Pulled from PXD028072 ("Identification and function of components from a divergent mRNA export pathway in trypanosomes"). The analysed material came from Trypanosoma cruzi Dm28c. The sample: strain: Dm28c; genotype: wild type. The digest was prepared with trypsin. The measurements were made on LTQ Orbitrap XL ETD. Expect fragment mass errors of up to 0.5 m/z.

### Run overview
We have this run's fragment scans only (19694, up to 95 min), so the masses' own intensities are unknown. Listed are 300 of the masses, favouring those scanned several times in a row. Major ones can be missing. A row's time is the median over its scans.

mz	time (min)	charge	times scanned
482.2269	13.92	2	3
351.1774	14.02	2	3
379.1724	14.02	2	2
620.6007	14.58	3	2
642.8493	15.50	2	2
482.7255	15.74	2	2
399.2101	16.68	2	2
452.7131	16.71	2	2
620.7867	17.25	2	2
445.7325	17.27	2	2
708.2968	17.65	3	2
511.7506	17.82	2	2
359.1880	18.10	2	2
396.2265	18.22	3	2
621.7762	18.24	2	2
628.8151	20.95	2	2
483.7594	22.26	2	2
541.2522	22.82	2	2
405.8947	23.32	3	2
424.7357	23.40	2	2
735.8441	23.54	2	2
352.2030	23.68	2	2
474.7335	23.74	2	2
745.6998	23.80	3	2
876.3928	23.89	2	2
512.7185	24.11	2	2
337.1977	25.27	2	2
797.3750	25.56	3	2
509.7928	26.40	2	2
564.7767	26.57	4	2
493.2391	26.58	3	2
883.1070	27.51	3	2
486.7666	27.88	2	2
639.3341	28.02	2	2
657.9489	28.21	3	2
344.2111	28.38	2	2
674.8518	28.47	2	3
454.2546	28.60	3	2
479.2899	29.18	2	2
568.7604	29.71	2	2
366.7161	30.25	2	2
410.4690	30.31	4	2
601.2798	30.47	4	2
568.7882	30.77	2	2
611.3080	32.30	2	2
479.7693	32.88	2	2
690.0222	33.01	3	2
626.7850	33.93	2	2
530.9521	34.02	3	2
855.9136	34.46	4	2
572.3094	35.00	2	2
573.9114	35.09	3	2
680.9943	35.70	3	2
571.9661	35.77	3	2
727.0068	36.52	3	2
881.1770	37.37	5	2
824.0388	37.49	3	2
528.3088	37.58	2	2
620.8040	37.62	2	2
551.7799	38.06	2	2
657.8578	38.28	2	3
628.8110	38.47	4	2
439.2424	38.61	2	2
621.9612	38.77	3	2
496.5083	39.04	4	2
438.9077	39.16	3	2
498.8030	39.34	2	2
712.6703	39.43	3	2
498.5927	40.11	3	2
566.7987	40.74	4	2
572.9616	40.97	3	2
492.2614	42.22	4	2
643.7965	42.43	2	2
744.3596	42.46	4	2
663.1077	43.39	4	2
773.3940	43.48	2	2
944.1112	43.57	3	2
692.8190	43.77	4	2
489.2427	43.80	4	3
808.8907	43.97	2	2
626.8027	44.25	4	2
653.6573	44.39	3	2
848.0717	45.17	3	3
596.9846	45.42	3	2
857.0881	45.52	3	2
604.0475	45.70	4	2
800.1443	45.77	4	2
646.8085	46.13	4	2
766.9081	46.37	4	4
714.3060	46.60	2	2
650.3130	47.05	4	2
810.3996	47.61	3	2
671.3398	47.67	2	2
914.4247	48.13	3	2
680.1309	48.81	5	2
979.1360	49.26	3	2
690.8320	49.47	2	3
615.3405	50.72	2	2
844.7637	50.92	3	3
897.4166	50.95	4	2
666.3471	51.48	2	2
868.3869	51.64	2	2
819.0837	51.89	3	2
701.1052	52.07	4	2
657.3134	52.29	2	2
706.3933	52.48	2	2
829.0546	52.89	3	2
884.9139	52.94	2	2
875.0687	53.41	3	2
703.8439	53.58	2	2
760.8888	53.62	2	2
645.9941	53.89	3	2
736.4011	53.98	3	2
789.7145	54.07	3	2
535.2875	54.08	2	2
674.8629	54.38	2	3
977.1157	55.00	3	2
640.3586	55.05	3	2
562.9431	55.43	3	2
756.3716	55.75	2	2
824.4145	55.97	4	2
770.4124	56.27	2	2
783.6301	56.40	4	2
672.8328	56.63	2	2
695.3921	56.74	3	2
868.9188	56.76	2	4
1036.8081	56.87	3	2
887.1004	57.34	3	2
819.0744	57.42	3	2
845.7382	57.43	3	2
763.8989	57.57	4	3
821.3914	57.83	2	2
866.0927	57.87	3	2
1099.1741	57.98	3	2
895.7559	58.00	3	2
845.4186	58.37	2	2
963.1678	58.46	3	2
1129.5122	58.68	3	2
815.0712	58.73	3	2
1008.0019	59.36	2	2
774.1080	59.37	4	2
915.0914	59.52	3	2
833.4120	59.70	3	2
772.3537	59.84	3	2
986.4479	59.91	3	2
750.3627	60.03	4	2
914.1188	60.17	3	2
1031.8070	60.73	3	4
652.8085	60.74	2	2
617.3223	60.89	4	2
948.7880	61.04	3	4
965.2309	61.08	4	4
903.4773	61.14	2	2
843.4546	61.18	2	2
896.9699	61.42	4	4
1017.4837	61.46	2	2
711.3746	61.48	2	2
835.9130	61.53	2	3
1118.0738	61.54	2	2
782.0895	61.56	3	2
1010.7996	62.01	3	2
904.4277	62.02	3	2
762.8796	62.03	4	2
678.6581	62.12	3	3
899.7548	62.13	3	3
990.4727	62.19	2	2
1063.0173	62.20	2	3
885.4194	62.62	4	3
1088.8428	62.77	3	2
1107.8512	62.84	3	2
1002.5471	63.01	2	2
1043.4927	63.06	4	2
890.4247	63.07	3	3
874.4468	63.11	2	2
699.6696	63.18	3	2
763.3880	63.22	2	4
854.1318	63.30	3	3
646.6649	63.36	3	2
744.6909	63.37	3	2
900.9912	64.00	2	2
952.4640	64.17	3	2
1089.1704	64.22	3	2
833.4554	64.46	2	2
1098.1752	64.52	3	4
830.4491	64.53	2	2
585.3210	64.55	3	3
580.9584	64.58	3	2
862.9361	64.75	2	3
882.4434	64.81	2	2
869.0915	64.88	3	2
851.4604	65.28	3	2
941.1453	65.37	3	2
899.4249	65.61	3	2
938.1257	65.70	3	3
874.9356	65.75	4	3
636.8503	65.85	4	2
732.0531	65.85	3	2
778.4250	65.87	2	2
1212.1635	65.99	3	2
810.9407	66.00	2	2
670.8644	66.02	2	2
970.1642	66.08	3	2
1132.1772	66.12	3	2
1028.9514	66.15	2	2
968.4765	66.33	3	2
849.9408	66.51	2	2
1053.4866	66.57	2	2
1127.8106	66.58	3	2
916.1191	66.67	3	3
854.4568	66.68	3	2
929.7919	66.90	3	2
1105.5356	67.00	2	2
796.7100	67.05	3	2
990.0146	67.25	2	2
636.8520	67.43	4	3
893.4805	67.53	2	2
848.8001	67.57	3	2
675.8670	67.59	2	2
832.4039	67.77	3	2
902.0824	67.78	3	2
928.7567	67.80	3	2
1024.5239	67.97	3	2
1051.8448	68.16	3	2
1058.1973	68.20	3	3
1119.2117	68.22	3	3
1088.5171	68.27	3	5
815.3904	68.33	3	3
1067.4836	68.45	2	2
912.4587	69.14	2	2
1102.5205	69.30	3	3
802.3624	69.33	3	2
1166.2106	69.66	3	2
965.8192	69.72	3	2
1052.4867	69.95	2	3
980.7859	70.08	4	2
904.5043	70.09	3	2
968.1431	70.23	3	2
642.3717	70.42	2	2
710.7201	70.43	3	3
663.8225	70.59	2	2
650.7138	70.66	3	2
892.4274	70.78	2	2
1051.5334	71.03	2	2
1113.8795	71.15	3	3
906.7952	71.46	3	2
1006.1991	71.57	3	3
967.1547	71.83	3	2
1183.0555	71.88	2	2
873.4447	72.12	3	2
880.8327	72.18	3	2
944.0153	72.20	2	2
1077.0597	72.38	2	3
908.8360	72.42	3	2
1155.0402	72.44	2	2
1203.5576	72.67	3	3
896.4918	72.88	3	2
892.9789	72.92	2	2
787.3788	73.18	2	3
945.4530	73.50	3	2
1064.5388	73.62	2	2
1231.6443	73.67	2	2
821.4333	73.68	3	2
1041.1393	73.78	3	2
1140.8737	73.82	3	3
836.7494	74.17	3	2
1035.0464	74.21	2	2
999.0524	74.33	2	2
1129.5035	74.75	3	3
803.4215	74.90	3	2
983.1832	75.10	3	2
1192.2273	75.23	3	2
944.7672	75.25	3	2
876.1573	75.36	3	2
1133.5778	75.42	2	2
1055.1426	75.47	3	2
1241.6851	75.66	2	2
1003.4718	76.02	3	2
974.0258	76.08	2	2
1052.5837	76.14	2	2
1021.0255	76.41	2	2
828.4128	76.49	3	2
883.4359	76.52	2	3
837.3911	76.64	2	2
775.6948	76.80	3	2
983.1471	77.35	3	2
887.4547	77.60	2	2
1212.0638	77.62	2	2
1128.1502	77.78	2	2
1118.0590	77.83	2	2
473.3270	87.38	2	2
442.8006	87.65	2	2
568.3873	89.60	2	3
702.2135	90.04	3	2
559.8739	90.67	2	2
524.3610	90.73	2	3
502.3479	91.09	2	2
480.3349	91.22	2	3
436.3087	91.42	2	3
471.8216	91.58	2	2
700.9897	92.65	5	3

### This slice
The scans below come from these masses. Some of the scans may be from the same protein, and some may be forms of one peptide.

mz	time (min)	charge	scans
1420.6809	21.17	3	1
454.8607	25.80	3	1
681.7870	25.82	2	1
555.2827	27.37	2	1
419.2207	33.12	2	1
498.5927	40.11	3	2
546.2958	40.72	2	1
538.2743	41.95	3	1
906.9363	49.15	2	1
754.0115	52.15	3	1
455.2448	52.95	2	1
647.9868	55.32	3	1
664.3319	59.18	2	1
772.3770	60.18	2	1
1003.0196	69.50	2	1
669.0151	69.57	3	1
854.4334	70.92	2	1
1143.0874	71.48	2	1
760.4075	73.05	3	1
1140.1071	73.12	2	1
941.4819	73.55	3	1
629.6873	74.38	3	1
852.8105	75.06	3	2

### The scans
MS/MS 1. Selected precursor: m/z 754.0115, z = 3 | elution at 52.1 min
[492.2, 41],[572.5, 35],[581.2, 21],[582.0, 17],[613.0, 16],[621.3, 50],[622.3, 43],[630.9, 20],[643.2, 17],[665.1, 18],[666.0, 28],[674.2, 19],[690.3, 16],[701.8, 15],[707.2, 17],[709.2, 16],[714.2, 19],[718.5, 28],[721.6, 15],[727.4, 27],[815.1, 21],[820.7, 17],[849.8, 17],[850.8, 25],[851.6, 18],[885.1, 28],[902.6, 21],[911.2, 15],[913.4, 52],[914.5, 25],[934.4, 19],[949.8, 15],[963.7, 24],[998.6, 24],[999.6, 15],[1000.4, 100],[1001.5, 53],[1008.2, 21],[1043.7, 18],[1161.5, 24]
Best hit: YFDKNNESYVSYEEFVAR, probability 0.99
Source protein: EF-hand domain-containing family member C2 (TCDM_07645, V5DA42)
Interpreted peaks: y4 at 492.2, b9-H2O(2+) at 572.5, b9(2+) at 581.2, y5 at 621.3, b10(2+) at 630.9, b11(2+) at 674.2, b14(2+) at 885.1, b7 at 911.2, y7 at 913.4, y7+i at 914.5, y8 at 1000.4, y8+i at 1001.5, b16(2+) at 1008.2, b17(2+) at 1043.7, b9 at 1161.5

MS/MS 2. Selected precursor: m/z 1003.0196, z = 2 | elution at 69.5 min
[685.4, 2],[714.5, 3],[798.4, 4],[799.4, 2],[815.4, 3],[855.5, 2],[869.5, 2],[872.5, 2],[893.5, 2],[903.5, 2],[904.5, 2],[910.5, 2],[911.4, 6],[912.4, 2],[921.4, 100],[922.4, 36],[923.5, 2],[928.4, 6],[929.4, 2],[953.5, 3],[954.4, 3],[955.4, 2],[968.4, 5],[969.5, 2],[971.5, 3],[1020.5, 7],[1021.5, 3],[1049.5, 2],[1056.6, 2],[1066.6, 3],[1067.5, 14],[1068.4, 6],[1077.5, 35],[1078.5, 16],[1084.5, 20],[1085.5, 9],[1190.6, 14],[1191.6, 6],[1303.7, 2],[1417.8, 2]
Best hit: VLEDMNLLGVPFNDVTTK, probability 0.90
Source protein: Succinate dehydrogenase subunit (TCDM_09797, V5B947)
Interpreted peaks: b7-NH3 at 798.4, b7-NH3+i at 799.4, b7 at 815.4, y8-NH3 at 904.5, b8-NH3 at 911.4, b8-NH3+i at 912.4, y8 at 921.4, y8+i at 922.4, b8 at 928.4, b8+i at 929.4, y17(2+) at 953.5, b9-NH3 at 968.4, b9-NH3+i at 969.5, y9 at 1020.5, y9+i at 1021.5, b10-H2O at 1066.6, b10-NH3 at 1067.5, b10-NH3+i at 1068.4, y10 at 1077.5, y10+i at 1078.5, b10 at 1084.5, b10+i at 1085.5, y11 at 1190.6, y11+i at 1191.6, y12 at 1303.7

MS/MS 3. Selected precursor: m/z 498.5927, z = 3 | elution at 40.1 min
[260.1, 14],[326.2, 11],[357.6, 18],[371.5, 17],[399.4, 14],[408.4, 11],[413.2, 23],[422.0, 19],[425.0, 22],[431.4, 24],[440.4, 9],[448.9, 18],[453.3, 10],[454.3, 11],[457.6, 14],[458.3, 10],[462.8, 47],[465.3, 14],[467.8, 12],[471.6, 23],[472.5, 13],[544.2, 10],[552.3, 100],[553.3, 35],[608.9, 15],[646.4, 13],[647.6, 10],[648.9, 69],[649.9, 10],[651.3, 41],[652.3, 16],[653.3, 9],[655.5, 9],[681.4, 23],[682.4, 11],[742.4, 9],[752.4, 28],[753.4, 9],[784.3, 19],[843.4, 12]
Best hit: LAHQEYTVYELK, probability 0.99
Source protein: Succinate dehydrogenase subunit (TCDM_09797, V5B947)
Interpreted peaks: y2 at 260.1, y5(2+) at 326.2, b8-H2O(2+) at 462.8, b8(2+) at 471.6, y4 at 552.3, b10-H2O(2+) at 608.9, y5 at 651.3, y5+i at 652.3, y10(2+) at 655.5, b6 at 742.4, y6 at 752.4, y6+i at 753.4, b7 at 843.4

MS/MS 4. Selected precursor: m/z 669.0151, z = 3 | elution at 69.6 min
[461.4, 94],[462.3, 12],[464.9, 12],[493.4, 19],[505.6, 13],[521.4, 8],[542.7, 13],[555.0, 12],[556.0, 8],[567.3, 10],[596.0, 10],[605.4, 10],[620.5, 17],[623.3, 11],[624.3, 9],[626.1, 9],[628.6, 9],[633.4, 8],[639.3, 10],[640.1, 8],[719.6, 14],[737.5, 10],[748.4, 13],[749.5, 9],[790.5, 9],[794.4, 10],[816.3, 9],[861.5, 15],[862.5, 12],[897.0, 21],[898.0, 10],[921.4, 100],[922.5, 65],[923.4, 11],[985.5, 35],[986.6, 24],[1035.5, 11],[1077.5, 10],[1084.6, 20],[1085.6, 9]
The same neutral mass as scan 2, in a different charge state and at about the same time. The peaks in common include that scan's b10, y8 and y10.
Best hit: VLEDMNLLGVPFNDVTTK, probability 0.90
Source protein: Succinate dehydrogenase subunit (TCDM_09797, V5B947)
Interpreted peaks: y8(2+) at 461.4, b9(2+) at 493.4, b10(2+) at 542.7, y11(2+) at 596.0, y16(2+) at 897.0, y8 at 921.4, y8+i at 922.5, b9 at 985.5, b9+i at 986.6, y10 at 1077.5, b10 at 1084.6, b10+i at 1085.6

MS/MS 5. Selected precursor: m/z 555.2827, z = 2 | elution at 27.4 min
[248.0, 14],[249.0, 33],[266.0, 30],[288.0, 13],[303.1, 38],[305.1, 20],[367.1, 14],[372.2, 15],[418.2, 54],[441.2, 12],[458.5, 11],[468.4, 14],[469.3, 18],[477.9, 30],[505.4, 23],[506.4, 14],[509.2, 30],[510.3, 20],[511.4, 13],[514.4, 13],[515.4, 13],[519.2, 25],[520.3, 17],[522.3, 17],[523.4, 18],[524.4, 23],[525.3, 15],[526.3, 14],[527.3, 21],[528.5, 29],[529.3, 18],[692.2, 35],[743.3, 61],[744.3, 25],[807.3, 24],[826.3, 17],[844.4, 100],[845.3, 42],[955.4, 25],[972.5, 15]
Best hit: HQTPLDDGVK, probability 0.99
Source protein: Succinate dehydrogenase subunit (TCDM_09797, V5B947)
Interpreted peaks: b2-H2O at 248.0, b2-NH3 at 249.0, b2 at 266.0, y3 at 303.1, b3 at 367.1, y7(2+) at 372.2, y4 at 418.2, b6 at 692.2, y7 at 743.3, y7+i at 744.3, b7 at 807.3, y8-H2O at 826.3, y8 at 844.4, y8+i at 845.3, y9-NH3 at 955.4, y9 at 972.5

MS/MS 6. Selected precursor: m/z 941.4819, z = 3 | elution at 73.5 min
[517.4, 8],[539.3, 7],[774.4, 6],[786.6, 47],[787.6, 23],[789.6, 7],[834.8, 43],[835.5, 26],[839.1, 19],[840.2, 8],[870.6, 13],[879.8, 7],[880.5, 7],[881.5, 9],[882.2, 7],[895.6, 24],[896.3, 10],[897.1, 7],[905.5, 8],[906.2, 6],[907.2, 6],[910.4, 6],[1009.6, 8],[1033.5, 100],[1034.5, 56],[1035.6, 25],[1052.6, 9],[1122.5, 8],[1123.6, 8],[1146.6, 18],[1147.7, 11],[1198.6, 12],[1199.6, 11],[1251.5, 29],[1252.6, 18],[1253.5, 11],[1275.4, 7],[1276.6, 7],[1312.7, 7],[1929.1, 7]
Best hit: DFFKEGGVELEPAQELPTDAFTLLR, probability 0.90
Source protein: EF-hand domain-containing family member C2 (TCDM_07645, V5DA42)
Interpreted peaks: y9(2+) at 517.4, b14(2+) at 774.4, y14(2+) at 786.6, y7 at 835.5, b15(2+) at 839.1, b8 at 880.5, b16(2+) at 895.6, b9 at 1009.6, y9 at 1033.5, y9+i at 1034.5, b10 at 1122.5, y10 at 1146.6, y10+i at 1147.7, y22-NH3(2+) or y22-H2O(2+) at 1198.6, b11 at 1251.5, b11+i at 1252.6

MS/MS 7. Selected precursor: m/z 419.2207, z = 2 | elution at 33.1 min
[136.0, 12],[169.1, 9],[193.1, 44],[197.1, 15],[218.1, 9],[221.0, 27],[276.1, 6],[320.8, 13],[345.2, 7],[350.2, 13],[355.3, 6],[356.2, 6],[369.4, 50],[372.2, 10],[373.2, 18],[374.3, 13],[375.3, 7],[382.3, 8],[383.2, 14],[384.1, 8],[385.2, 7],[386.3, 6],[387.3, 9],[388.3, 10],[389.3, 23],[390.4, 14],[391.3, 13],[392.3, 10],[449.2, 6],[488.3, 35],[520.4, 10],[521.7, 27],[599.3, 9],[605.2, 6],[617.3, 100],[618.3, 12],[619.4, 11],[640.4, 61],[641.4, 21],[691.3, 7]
Best hit: GYEVIEK, probability 0.99
Source protein: Peptidyl-prolyl cis-trans isomerase (TCDM_14238, V5BHF5)
Interpreted peaks: Imm-Y at 136.0, a2 at 193.1, b2 at 221.0, y2 at 276.1, b3 at 350.2, y3-NH3 at 372.2, y3 at 389.3, b4 at 449.2, y4 at 488.3, y5-H2O at 599.3, y5 at 617.3, y5+i at 618.3, b6 at 691.3

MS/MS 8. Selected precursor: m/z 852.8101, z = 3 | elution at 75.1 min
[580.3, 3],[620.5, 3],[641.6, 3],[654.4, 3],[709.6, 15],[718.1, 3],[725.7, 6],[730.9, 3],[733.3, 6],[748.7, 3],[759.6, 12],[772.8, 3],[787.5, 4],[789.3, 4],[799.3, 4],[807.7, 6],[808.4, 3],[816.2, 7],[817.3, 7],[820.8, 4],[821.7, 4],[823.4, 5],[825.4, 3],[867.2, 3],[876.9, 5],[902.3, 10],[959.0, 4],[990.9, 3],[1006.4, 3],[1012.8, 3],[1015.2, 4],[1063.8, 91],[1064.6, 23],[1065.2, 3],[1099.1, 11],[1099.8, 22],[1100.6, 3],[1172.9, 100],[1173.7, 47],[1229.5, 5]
Best hit: VLFAPLIATLGAEEDVTKIEAEVK, probability 0.90
Source protein: Succinate dehydrogenase subunit (TCDM_09797, V5B947)
Interpreted peaks: b6 at 641.6, y20(3+) at 709.6, y13(2+) at 730.9, y14(2+) at 759.6, b8 at 825.4, y17(2+) at 902.3, y19(2+) at 1015.2, y20(2+) at 1063.8, y21(2+) at 1099.1, y22(2+) at 1172.9

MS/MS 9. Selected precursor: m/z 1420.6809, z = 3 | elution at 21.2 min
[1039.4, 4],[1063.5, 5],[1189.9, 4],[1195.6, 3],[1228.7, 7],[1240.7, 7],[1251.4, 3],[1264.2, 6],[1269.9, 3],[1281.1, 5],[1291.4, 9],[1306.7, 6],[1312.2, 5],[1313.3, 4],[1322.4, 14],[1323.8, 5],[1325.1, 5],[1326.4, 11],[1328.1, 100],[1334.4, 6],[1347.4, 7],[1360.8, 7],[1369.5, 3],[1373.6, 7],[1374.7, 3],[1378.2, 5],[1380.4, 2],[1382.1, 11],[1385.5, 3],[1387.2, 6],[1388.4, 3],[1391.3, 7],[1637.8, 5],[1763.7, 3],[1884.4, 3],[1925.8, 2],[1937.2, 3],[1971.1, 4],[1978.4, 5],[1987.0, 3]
Best hit: HLSSGLEQLFLPVEETTLRSEMGGSMSADVSM[Oxidation]GSFAPFAK, probability 0.20; else HLSSGLEQLFLPVEETTLRSEMGGSM[Oxidation]SADVSMGSFAPFAK, probability 0.15; else HLSSGLEQLFLPVEETTLRSEM[Oxidation]GGSMSADVSMGSFAPFAK, probability 0.15; else something else, probability 0.50
Too few site-determining ions to place the modification firmly.
Source protein: BEACH domain-containing protein (C3747_184g60, A0A2V2W5G9), if the peptide is right
Interpreted peaks for the first candidate: y25(2+) at 1291.4, b24(2+) at 1306.7, b12 at 1322.4, y13-NH3 at 1326.4

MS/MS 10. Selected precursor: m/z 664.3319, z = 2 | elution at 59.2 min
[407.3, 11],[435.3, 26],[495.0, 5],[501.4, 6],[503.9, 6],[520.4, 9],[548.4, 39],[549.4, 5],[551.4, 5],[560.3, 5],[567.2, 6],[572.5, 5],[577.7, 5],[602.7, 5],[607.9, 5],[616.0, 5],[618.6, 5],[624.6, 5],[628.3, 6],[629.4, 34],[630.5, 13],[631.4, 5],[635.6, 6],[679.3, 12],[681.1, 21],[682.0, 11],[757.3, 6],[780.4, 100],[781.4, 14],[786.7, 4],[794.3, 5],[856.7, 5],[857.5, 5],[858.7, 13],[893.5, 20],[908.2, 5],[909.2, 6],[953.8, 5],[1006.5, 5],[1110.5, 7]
Best hit: [Gln->pyro-Glu]-QPILITDC[Carbamidomethyl]GEAK, probability 0.99
Source protein: Peptidyl-prolyl cis-trans isomerase (TCDM_14238, V5BHF5)
Interpreted peaks: a4 at 407.3, b4 at 435.3, y9(2+) at 503.9, a5 at 520.4, b5 at 548.4, b5+i at 549.4, y10(2+) at 560.3, y6 at 679.3, y7 at 780.4, y7+i at 781.4, y8 at 893.5, y9 at 1006.5, b10 at 1110.5

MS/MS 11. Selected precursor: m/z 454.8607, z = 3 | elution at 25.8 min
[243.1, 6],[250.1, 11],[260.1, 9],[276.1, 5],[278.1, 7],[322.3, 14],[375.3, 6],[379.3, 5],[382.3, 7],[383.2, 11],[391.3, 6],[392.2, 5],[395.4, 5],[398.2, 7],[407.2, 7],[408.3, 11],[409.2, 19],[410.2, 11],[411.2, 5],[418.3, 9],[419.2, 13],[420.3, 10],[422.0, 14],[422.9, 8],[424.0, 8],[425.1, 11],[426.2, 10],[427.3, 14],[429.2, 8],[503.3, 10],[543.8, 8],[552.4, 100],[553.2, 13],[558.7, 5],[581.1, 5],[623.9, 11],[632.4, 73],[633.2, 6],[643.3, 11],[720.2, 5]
Best hit: VC[Carbamidomethyl]GEC[Carbamidomethyl]NPYAHR, probability 0.99
Source protein: Succinate dehydrogenase subunit (TCDM_09797, V5B947)
Interpreted peaks: b2 at 260.1, y5(2+) at 322.3, y6(2+) at 379.3, y3 at 383.2, b7(2+) at 409.2, y10(3+) at 422.0, y9(2+) at 552.4, y10(2+) at 632.4, y5 at 643.3, b6 at 720.2

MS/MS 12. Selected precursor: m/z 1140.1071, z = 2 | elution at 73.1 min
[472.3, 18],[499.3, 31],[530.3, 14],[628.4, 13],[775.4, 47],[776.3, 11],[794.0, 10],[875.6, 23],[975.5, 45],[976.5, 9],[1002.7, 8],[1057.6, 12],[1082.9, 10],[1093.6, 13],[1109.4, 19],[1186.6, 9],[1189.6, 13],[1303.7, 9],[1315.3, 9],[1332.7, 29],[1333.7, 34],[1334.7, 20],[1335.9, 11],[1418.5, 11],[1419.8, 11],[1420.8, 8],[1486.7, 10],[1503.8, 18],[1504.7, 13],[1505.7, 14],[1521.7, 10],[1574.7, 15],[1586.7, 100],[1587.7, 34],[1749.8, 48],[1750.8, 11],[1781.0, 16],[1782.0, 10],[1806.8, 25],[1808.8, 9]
Best hit: FVLAVYPADNTISIFEPVQR, probability 0.90
Source protein: EF-hand domain-containing family member C2 (TCDM_07645, V5DA42)
Interpreted peaks: y4 at 499.3, b5 at 530.3, y5 at 628.4, y6 at 775.4, y6+i at 776.3, y14(2+) at 794.0, y15(2+) at 875.6, y8 at 975.5, b9 at 976.5, y19-H2O(2+) at 1057.6, y10 at 1189.6, y11 at 1303.7, b14-H2O at 1486.7, y14 at 1586.7, y14+i at 1587.7, y15 at 1749.8, y15+i at 1750.8, b16 at 1781.0, b16+i at 1782.0

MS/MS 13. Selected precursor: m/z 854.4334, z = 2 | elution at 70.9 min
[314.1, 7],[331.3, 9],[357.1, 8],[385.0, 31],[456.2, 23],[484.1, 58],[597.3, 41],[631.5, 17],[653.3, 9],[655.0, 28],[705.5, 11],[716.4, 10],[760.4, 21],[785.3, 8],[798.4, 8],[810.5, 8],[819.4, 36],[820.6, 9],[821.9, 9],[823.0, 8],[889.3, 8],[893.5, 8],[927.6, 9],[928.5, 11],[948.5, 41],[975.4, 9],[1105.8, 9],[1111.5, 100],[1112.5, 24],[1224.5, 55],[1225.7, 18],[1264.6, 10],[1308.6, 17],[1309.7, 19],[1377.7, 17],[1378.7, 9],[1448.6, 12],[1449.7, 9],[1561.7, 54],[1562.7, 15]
Best hit: [Gln->pyro-Glu]-QSDAVIYENNFLAIK, probability 0.99
Source protein: Flagellar attachment zone protein 1 conserved domain-containing protein (Tc00.1047053510877.20, Q4DPV8)
Interpreted peaks: b3 at 314.1, y3 at 331.3, a4 at 357.1, b4 at 385.0, a5 at 456.2, b5 at 484.1, b6 at 597.3, y6 at 705.5, b7 at 760.4, y7 at 819.4, y7+i at 820.6, b8 at 889.3, y8 at 948.5, a9 at 975.4, y9 at 1111.5, y9+i at 1112.5, y10 at 1224.5, y10+i at 1225.7, b11 at 1264.6, b12 or y12-NH3 at 1377.7, b13 at 1448.6, b13+i at 1449.7, b14 at 1561.7, b14+i at 1562.7

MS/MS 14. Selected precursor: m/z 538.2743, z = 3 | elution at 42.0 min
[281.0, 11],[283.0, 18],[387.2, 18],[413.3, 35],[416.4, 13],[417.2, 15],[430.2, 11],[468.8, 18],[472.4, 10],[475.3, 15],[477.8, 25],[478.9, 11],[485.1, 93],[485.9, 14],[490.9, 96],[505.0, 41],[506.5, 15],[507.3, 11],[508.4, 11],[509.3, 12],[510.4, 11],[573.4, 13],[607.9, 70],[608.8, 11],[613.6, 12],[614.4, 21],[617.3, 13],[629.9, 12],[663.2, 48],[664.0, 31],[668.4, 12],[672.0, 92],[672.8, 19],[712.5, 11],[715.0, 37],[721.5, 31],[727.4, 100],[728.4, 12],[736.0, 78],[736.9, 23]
Best hit: AAQQFLEHDGEVLR, probability 0.99
Source protein: EF-hand domain-containing family member C2 (TCDM_07645, V5DA42)
Interpreted peaks: y3 at 387.2, y7(2+) at 413.3, y8(2+) at 477.8, y12(3+) at 490.9, y5 at 573.4, y10(2+) at 607.9, b11(2+) at 613.6, b12(2+) at 663.2, y11(2+) at 672.0, y12(2+) at 736.0

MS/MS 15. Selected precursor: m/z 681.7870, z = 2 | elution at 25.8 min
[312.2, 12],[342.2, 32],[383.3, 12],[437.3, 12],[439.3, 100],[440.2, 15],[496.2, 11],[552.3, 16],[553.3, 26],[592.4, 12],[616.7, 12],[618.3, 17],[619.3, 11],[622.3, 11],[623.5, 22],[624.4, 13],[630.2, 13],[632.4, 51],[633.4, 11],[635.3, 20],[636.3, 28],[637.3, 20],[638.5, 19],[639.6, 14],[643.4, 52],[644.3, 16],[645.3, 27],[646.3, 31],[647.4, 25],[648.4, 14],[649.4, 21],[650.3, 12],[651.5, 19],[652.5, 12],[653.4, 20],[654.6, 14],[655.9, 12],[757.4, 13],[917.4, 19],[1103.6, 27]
Same neutral mass as scan 11, in a different charge state and at about the same time. Shared peaks include that scan's y3, y5, y9(2+) and y10(2+).
Best hit: VC[Carbamidomethyl]GEC[Carbamidomethyl]NPYAHR, probability 0.99
Source protein: Succinate dehydrogenase subunit (TCDM_09797, V5B947)
Interpreted peaks: y2 at 312.2, y3 at 383.3, y9(2+) at 552.3, y10(2+) at 632.4, y5 at 643.4, y5+i at 644.3, y6 at 757.4, y7 at 917.4, y9 at 1103.6

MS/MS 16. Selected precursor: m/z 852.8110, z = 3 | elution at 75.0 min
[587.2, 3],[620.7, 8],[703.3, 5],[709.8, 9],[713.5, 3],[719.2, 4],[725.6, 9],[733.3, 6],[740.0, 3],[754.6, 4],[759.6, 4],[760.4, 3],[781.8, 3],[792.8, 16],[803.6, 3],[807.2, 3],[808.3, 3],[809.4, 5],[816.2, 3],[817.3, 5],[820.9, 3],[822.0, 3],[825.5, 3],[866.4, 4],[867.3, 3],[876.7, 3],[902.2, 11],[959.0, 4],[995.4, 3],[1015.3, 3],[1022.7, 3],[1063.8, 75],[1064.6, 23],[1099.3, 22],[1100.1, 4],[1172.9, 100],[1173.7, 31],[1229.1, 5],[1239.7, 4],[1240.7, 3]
The same precursor as scan 8 and at about the same time. The peaks in common include that scan's b8, y14(2+), y17(2+), y19(2+), y20(2+), y20(3+), y21(2+) and y22(2+).
Best hit: VLFAPLIATLGAEEDVTKIEAEVK, probability 0.90
Source protein: Succinate dehydrogenase subunit (TCDM_09797, V5B947)
Interpreted peaks: y20(3+) at 709.8, b14(2+) at 713.5, b7 at 754.6, y14(2+) at 759.6, y15(2+) at 816.2, b8 at 825.5, y16(2+) at 866.4, y17(2+) at 902.2, y19(2+) at 1015.3, y20(2+) at 1063.8, y21(2+) at 1099.3, y22(2+) at 1172.9, y23(2+) at 1229.1

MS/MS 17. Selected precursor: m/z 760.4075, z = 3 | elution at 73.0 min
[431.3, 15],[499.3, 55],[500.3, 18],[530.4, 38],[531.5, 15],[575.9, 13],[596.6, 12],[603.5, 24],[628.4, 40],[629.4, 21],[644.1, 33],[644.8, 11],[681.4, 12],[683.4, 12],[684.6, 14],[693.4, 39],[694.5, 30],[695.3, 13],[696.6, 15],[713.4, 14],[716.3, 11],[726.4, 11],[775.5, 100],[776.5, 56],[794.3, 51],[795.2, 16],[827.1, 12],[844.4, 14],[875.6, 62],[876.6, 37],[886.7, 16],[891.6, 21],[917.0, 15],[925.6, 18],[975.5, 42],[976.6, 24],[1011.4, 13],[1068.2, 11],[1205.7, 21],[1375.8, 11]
The same neutral mass as scan 12, at another charge and at about the same time. Shared peaks include that scan's b5, y4, y5, y6, y8, y14(2+) and y15(2+).
Best hit: FVLAVYPADNTISIFEPVQR, probability 0.90
Source protein: EF-hand domain-containing family member C2 (TCDM_07645, V5DA42)
Interpreted peaks: b4 at 431.3, y4 at 499.3, y4+i at 500.3, b5 at 530.4, b5+i at 531.5, b11(2+) at 596.6, y5 at 628.4, y5+i at 629.4, b12-H2O(2+) at 644.1, b6 at 693.4, b13(2+) at 696.6, y6 at 775.5, y6+i at 776.5, y14(2+) at 794.3, y15(2+) at 875.6, y8 at 975.5

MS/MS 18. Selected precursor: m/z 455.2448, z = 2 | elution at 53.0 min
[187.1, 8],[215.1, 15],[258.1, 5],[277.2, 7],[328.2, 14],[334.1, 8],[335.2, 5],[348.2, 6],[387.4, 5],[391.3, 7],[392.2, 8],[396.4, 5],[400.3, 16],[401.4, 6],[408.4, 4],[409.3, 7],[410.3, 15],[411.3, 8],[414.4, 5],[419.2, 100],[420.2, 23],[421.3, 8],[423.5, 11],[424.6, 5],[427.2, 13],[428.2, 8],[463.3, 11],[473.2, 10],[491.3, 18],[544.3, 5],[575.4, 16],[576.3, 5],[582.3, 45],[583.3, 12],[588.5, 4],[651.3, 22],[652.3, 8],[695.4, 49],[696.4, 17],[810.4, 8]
Best hit: VDLYPFR, probability 0.99
Source protein: Flagellar attachment zone protein 1 conserved domain-containing protein (Tc00.1047053510877.20, Q4DPV8)
Interpreted peaks: a2 at 187.1, b2 at 215.1, b3 at 328.2, y5(2+) at 348.2, y3 at 419.2, y3+i at 420.2, a4 at 463.3, b4-H2O at 473.2, b4 at 491.3, y4 at 582.3, y4+i at 583.3, y5 at 695.4, y5+i at 696.4, y6 at 810.4

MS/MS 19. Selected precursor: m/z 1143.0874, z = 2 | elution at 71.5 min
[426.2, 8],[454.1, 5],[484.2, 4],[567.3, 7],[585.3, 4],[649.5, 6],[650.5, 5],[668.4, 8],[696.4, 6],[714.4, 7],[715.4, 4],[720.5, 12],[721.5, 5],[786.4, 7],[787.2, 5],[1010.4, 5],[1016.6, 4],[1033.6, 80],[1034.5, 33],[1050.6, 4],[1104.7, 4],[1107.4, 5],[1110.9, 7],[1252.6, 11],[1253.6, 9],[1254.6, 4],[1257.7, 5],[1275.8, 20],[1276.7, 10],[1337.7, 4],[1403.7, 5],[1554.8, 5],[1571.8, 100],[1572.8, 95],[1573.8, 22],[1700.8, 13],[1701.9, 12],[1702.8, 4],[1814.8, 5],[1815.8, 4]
Against scan 6, this peptide measures about 537.26 Da lighter. The peaks in common include that scan's y9 and y14(2+). Moved by the same mass: scan 6's b10 to 585.3 (b6 here), b11 to 714.4 (b7 here).
Best hit: EGGVELEPAQELPTDAFTLLR, probability 0.90
Source protein: EF-hand domain-containing family member C2 (TCDM_07645, V5DA42)
Interpreted peaks: b5-H2O at 454.1, y4-H2O at 484.2, b6-H2O at 567.3, b6 at 585.3, y5 at 649.5, b7-H2O at 696.4, b7 at 714.4, y6 at 720.5, y6+i at 721.5, y14(2+) at 786.4, b10 at 1010.4, y9-NH3 at 1016.6, y9 at 1033.6, y9+i at 1034.5, b12 at 1252.6, b12+i at 1253.6, y11-H2O at 1257.7, y11 at 1275.8, y11+i at 1276.7, y12 at 1403.7, y14-NH3 at 1554.8, y14 at 1571.8, y14+i at 1572.8, y15 at 1700.8, y15+i at 1701.9

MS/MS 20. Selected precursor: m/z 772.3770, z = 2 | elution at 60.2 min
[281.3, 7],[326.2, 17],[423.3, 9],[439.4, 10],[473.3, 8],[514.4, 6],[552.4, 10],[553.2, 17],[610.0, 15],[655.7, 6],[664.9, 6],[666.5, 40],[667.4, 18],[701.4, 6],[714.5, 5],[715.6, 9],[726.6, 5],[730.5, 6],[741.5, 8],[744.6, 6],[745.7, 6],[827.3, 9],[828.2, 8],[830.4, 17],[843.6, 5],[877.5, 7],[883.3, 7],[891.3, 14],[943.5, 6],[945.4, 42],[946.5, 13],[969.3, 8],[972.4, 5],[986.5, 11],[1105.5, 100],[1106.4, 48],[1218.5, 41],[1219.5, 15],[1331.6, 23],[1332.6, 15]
Best hit: LVLIC[Carbamidomethyl]DYDEFTR, probability 0.99
Source protein: EF-hand domain-containing family member C2 (TCDM_07645, V5DA42)
Interpreted peaks: b3 at 326.2, y3 at 423.3, b4 at 439.4, y7(2+) at 473.3, y4 at 552.4, y8(2+) at 553.2, y9(2+) at 610.0, y10(2+) at 666.5, y5 at 667.4, b6 at 714.5, y6 at 830.4, b7 at 877.5, y7 at 945.4, y7+i at 946.5, y8 at 1105.5, y8+i at 1106.4, y9 at 1218.5, y9+i at 1219.5, y10 at 1331.6, y10+i at 1332.6

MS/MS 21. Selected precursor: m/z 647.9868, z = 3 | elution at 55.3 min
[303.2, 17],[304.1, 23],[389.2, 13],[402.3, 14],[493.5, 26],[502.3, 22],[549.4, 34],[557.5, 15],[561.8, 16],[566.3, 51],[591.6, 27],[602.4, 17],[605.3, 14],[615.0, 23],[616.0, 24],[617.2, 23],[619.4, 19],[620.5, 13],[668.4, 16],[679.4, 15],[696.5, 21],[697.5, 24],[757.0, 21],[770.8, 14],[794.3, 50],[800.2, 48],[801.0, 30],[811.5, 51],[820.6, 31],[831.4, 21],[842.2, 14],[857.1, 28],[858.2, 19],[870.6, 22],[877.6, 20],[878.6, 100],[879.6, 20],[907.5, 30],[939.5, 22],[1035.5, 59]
Best hit: RPDGELYTAQDFFVGAR, probability 0.99
Source protein: EF-hand domain-containing family member C2 (TCDM_07645, V5DA42)
Interpreted peaks: y3 at 303.2, y4 at 402.3, b9-H2O(2+) at 493.5, b9(2+) at 502.3, y5 at 549.4, b10-H2O(2+) at 557.5, b10(2+) at 566.3, b11-H2O(2+) at 615.0, b6 at 668.4, y6-NH3 at 679.4, y6 at 696.5, b12(2+) at 697.5, b13(2+) at 770.8, y7 at 811.5, b14(2+) at 820.6, b7 at 831.4, y8 at 939.5

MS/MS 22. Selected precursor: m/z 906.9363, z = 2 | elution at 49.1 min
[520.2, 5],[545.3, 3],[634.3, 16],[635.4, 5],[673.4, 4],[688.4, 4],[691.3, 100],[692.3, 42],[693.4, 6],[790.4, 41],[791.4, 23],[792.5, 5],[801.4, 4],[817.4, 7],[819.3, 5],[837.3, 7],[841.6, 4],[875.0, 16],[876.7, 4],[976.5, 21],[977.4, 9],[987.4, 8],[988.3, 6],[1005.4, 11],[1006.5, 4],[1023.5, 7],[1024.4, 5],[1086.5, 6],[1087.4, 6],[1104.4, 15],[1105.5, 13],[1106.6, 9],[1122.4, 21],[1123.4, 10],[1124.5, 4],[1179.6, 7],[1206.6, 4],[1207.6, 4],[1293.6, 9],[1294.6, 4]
Best hit: AVADYSTESVVGPNEFK, probability 0.90
Source protein: EF-hand domain-containing family member C2 (TCDM_07645, V5DA42)
Interpreted peaks: y5 at 634.3, y5+i at 635.4, y6-H2O at 673.4, y6 at 691.3, y6+i at 692.3, y7 at 790.4, y7+i at 791.4, b8-H2O at 819.3, b8 at 837.3, y9 at 976.5, y9+i at 977.4, b10-H2O at 1005.4, b10-H2O+i at 1006.5, b10 at 1023.5, b10+i at 1024.4, b11-H2O at 1104.4, y10 at 1105.5, y10+i at 1106.6, b11 at 1122.4, b11+i at 1123.4, b12 at 1179.6, y11 at 1206.6, y12 at 1293.6, y12+i at 1294.6

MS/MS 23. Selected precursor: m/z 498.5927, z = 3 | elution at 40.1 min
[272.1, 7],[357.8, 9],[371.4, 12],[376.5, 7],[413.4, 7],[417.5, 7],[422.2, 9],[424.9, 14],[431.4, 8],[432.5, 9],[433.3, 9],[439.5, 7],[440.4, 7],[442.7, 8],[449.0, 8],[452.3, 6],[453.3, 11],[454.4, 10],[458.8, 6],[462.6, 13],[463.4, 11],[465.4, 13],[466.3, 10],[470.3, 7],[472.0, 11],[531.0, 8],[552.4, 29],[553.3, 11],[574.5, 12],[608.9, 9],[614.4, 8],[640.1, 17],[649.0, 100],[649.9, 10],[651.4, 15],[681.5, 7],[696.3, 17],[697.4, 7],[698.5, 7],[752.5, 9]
The same precursor as scan 3 and at about the same time. The peaks in common include scan 3's b8(2+), y4, y5 and y6.
Best hit: LAHQEYTVYELK, probability 0.90
Source protein: Succinate dehydrogenase subunit (TCDM_09797, V5B947)
Interpreted peaks: b7-H2O(2+) at 413.4, b7(2+) or a4 at 422.2, b4-NH3 at 433.3, b8(2+) at 472.0, y4 at 552.4, b10-H2O(2+) at 608.9, y5 at 651.4, y6 at 752.5

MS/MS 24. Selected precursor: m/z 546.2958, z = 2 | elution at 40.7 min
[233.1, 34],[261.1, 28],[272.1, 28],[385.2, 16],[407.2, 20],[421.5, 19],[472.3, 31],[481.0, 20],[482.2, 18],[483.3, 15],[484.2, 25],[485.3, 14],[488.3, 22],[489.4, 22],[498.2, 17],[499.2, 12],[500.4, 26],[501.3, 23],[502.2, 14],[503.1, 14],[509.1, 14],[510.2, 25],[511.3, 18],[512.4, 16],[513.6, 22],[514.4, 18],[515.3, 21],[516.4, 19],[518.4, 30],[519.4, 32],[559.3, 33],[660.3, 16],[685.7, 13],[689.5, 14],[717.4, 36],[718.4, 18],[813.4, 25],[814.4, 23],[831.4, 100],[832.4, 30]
Best hit: IFNGTSSLPR, probability 0.99
Source protein: EF-hand domain-containing family member C2 (TCDM_07645, V5DA42)
Interpreted peaks: a2 at 233.1, b2 at 261.1, y2 at 272.1, y3 at 385.2, y4 at 472.3, b5-H2O at 515.3, y5 at 559.3, y6 at 660.3, y7 at 717.4, y7+i at 718.4, y8-H2O at 813.4, y8 at 831.4, y8+i at 832.4

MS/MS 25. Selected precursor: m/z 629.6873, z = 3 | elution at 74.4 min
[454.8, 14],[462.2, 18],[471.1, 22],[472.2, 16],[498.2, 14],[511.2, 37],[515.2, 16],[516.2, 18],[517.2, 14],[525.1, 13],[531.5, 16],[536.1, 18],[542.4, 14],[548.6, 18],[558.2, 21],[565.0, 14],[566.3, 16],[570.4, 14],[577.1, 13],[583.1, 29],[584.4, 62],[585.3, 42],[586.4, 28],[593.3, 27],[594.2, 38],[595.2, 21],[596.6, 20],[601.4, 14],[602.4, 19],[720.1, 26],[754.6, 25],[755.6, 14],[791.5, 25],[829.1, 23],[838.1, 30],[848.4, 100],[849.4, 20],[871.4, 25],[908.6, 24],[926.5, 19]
Best hit: VLFAPLIATLGAEEDVTK, probability 0.90
Source protein: Succinate dehydrogenase subunit (TCDM_09797, V5B947)
Interpreted peaks: y4 at 462.2, b10-H2O(2+) at 511.2, b12(2+) at 584.4, b7 at 754.6, b7+i at 755.6, y7 at 791.5, y16(2+) at 838.1, y8 at 848.4, y8+i at 849.4, b9 at 926.5

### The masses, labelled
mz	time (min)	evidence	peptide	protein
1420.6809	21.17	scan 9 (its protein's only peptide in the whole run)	HLSSGLEQLFLPVEETTLRSEMGGSMSADVSM[Oxidation]GSFAPFAK (only a guess)	BEACH domain-containing protein (A0A2V2W5G9), if the peptide is right (rests on one peptide)
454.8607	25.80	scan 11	VC[Carbamidomethyl]GEC[Carbamidomethyl]NPYAHR	Succinate dehydrogenase subunit (V5B947)
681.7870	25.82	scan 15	VC[Carbamidomethyl]GEC[Carbamidomethyl]NPYAHR	Succinate dehydrogenase subunit (V5B947)
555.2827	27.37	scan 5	HQTPLDDGVK	Succinate dehydrogenase subunit (V5B947)
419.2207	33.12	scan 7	GYEVIEK	Peptidyl-prolyl cis-trans isomerase (V5BHF5)
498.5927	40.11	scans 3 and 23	LAHQEYTVYELK	Succinate dehydrogenase subunit (V5B947)
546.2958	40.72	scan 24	IFNGTSSLPR	EF-hand domain-containing family member C2 (V5DA42)
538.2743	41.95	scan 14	AAQQFLEHDGEVLR	EF-hand domain-containing family member C2 (V5DA42)
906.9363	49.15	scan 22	AVADYSTESVVGPNEFK	EF-hand domain-containing family member C2 (V5DA42)
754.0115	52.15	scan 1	YFDKNNESYVSYEEFVAR	EF-hand domain-containing family member C2 (V5DA42)
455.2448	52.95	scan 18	VDLYPFR	Flagellar attachment zone protein 1 conserved domain-containing protein (Q4DPV8)
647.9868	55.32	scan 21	RPDGELYTAQDFFVGAR	EF-hand domain-containing family member C2 (V5DA42)
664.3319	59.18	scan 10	[Gln->pyro-Glu]-QPILITDC[Carbamidomethyl]GEAK	Peptidyl-prolyl cis-trans isomerase (V5BHF5)
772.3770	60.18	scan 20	LVLIC[Carbamidomethyl]DYDEFTR	EF-hand domain-containing family member C2 (V5DA42)
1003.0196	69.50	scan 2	VLEDMNLLGVPFNDVTTK	Succinate dehydrogenase subunit (V5B947)
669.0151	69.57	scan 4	VLEDMNLLGVPFNDVTTK	Succinate dehydrogenase subunit (V5B947)
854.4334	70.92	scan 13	[Gln->pyro-Glu]-QSDAVIYENNFLAIK	Flagellar attachment zone protein 1 conserved domain-containing protein (Q4DPV8)
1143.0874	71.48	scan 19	EGGVELEPAQELPTDAFTLLR	EF-hand domain-containing family member C2 (V5DA42)
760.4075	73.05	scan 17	FVLAVYPADNTISIFEPVQR	EF-hand domain-containing family member C2 (V5DA42)
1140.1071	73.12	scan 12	FVLAVYPADNTISIFEPVQR	EF-hand domain-containing family member C2 (V5DA42)
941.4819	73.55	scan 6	DFFKEGGVELEPAQELPTDAFTLLR	EF-hand domain-containing family member C2 (V5DA42)
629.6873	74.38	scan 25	VLFAPLIATLGAEEDVTK	Succinate dehydrogenase subunit (V5B947)
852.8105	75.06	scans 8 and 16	VLFAPLIATLGAEEDVTKIEAEVK	Succinate dehydrogenase subunit (V5B947)

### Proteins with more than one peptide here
- Scans 1, 6, 12, 14, 17, 19, 20, 21, 22 and 24: 9 peptides of EF-hand domain-containing family member C2 (TCDM_07645, V5DA42). These scans cover residues 194-218, 248-261, 359-370, 447-466, 483-499, 592-609, 683-699 and 739-748 of its 759 residues.
- Scans 2, 3, 4, 5, 8, 11, 15, 16, 23 and 25: 6 peptides of Succinate dehydrogenase subunit (TCDM_09797, V5B947). These scans cover residues 76-99, 143-154, 217-227, 232-249 and 301-310 of its 325 residues.
- Scans 7 and 10: 2 peptides of Peptidyl-prolyl cis-trans isomerase (TCDM_14238, V5BHF5). These scans cover residues 164-170 and 183-194 of its 196 residues.
- Scans 13 and 18: 2 peptides of Flagellar attachment zone protein 1 conserved domain-containing protein (Tc00.1047053510877.20, Q4DPV8). These scans cover residues 138-144 and 369-383 of its 582 residues.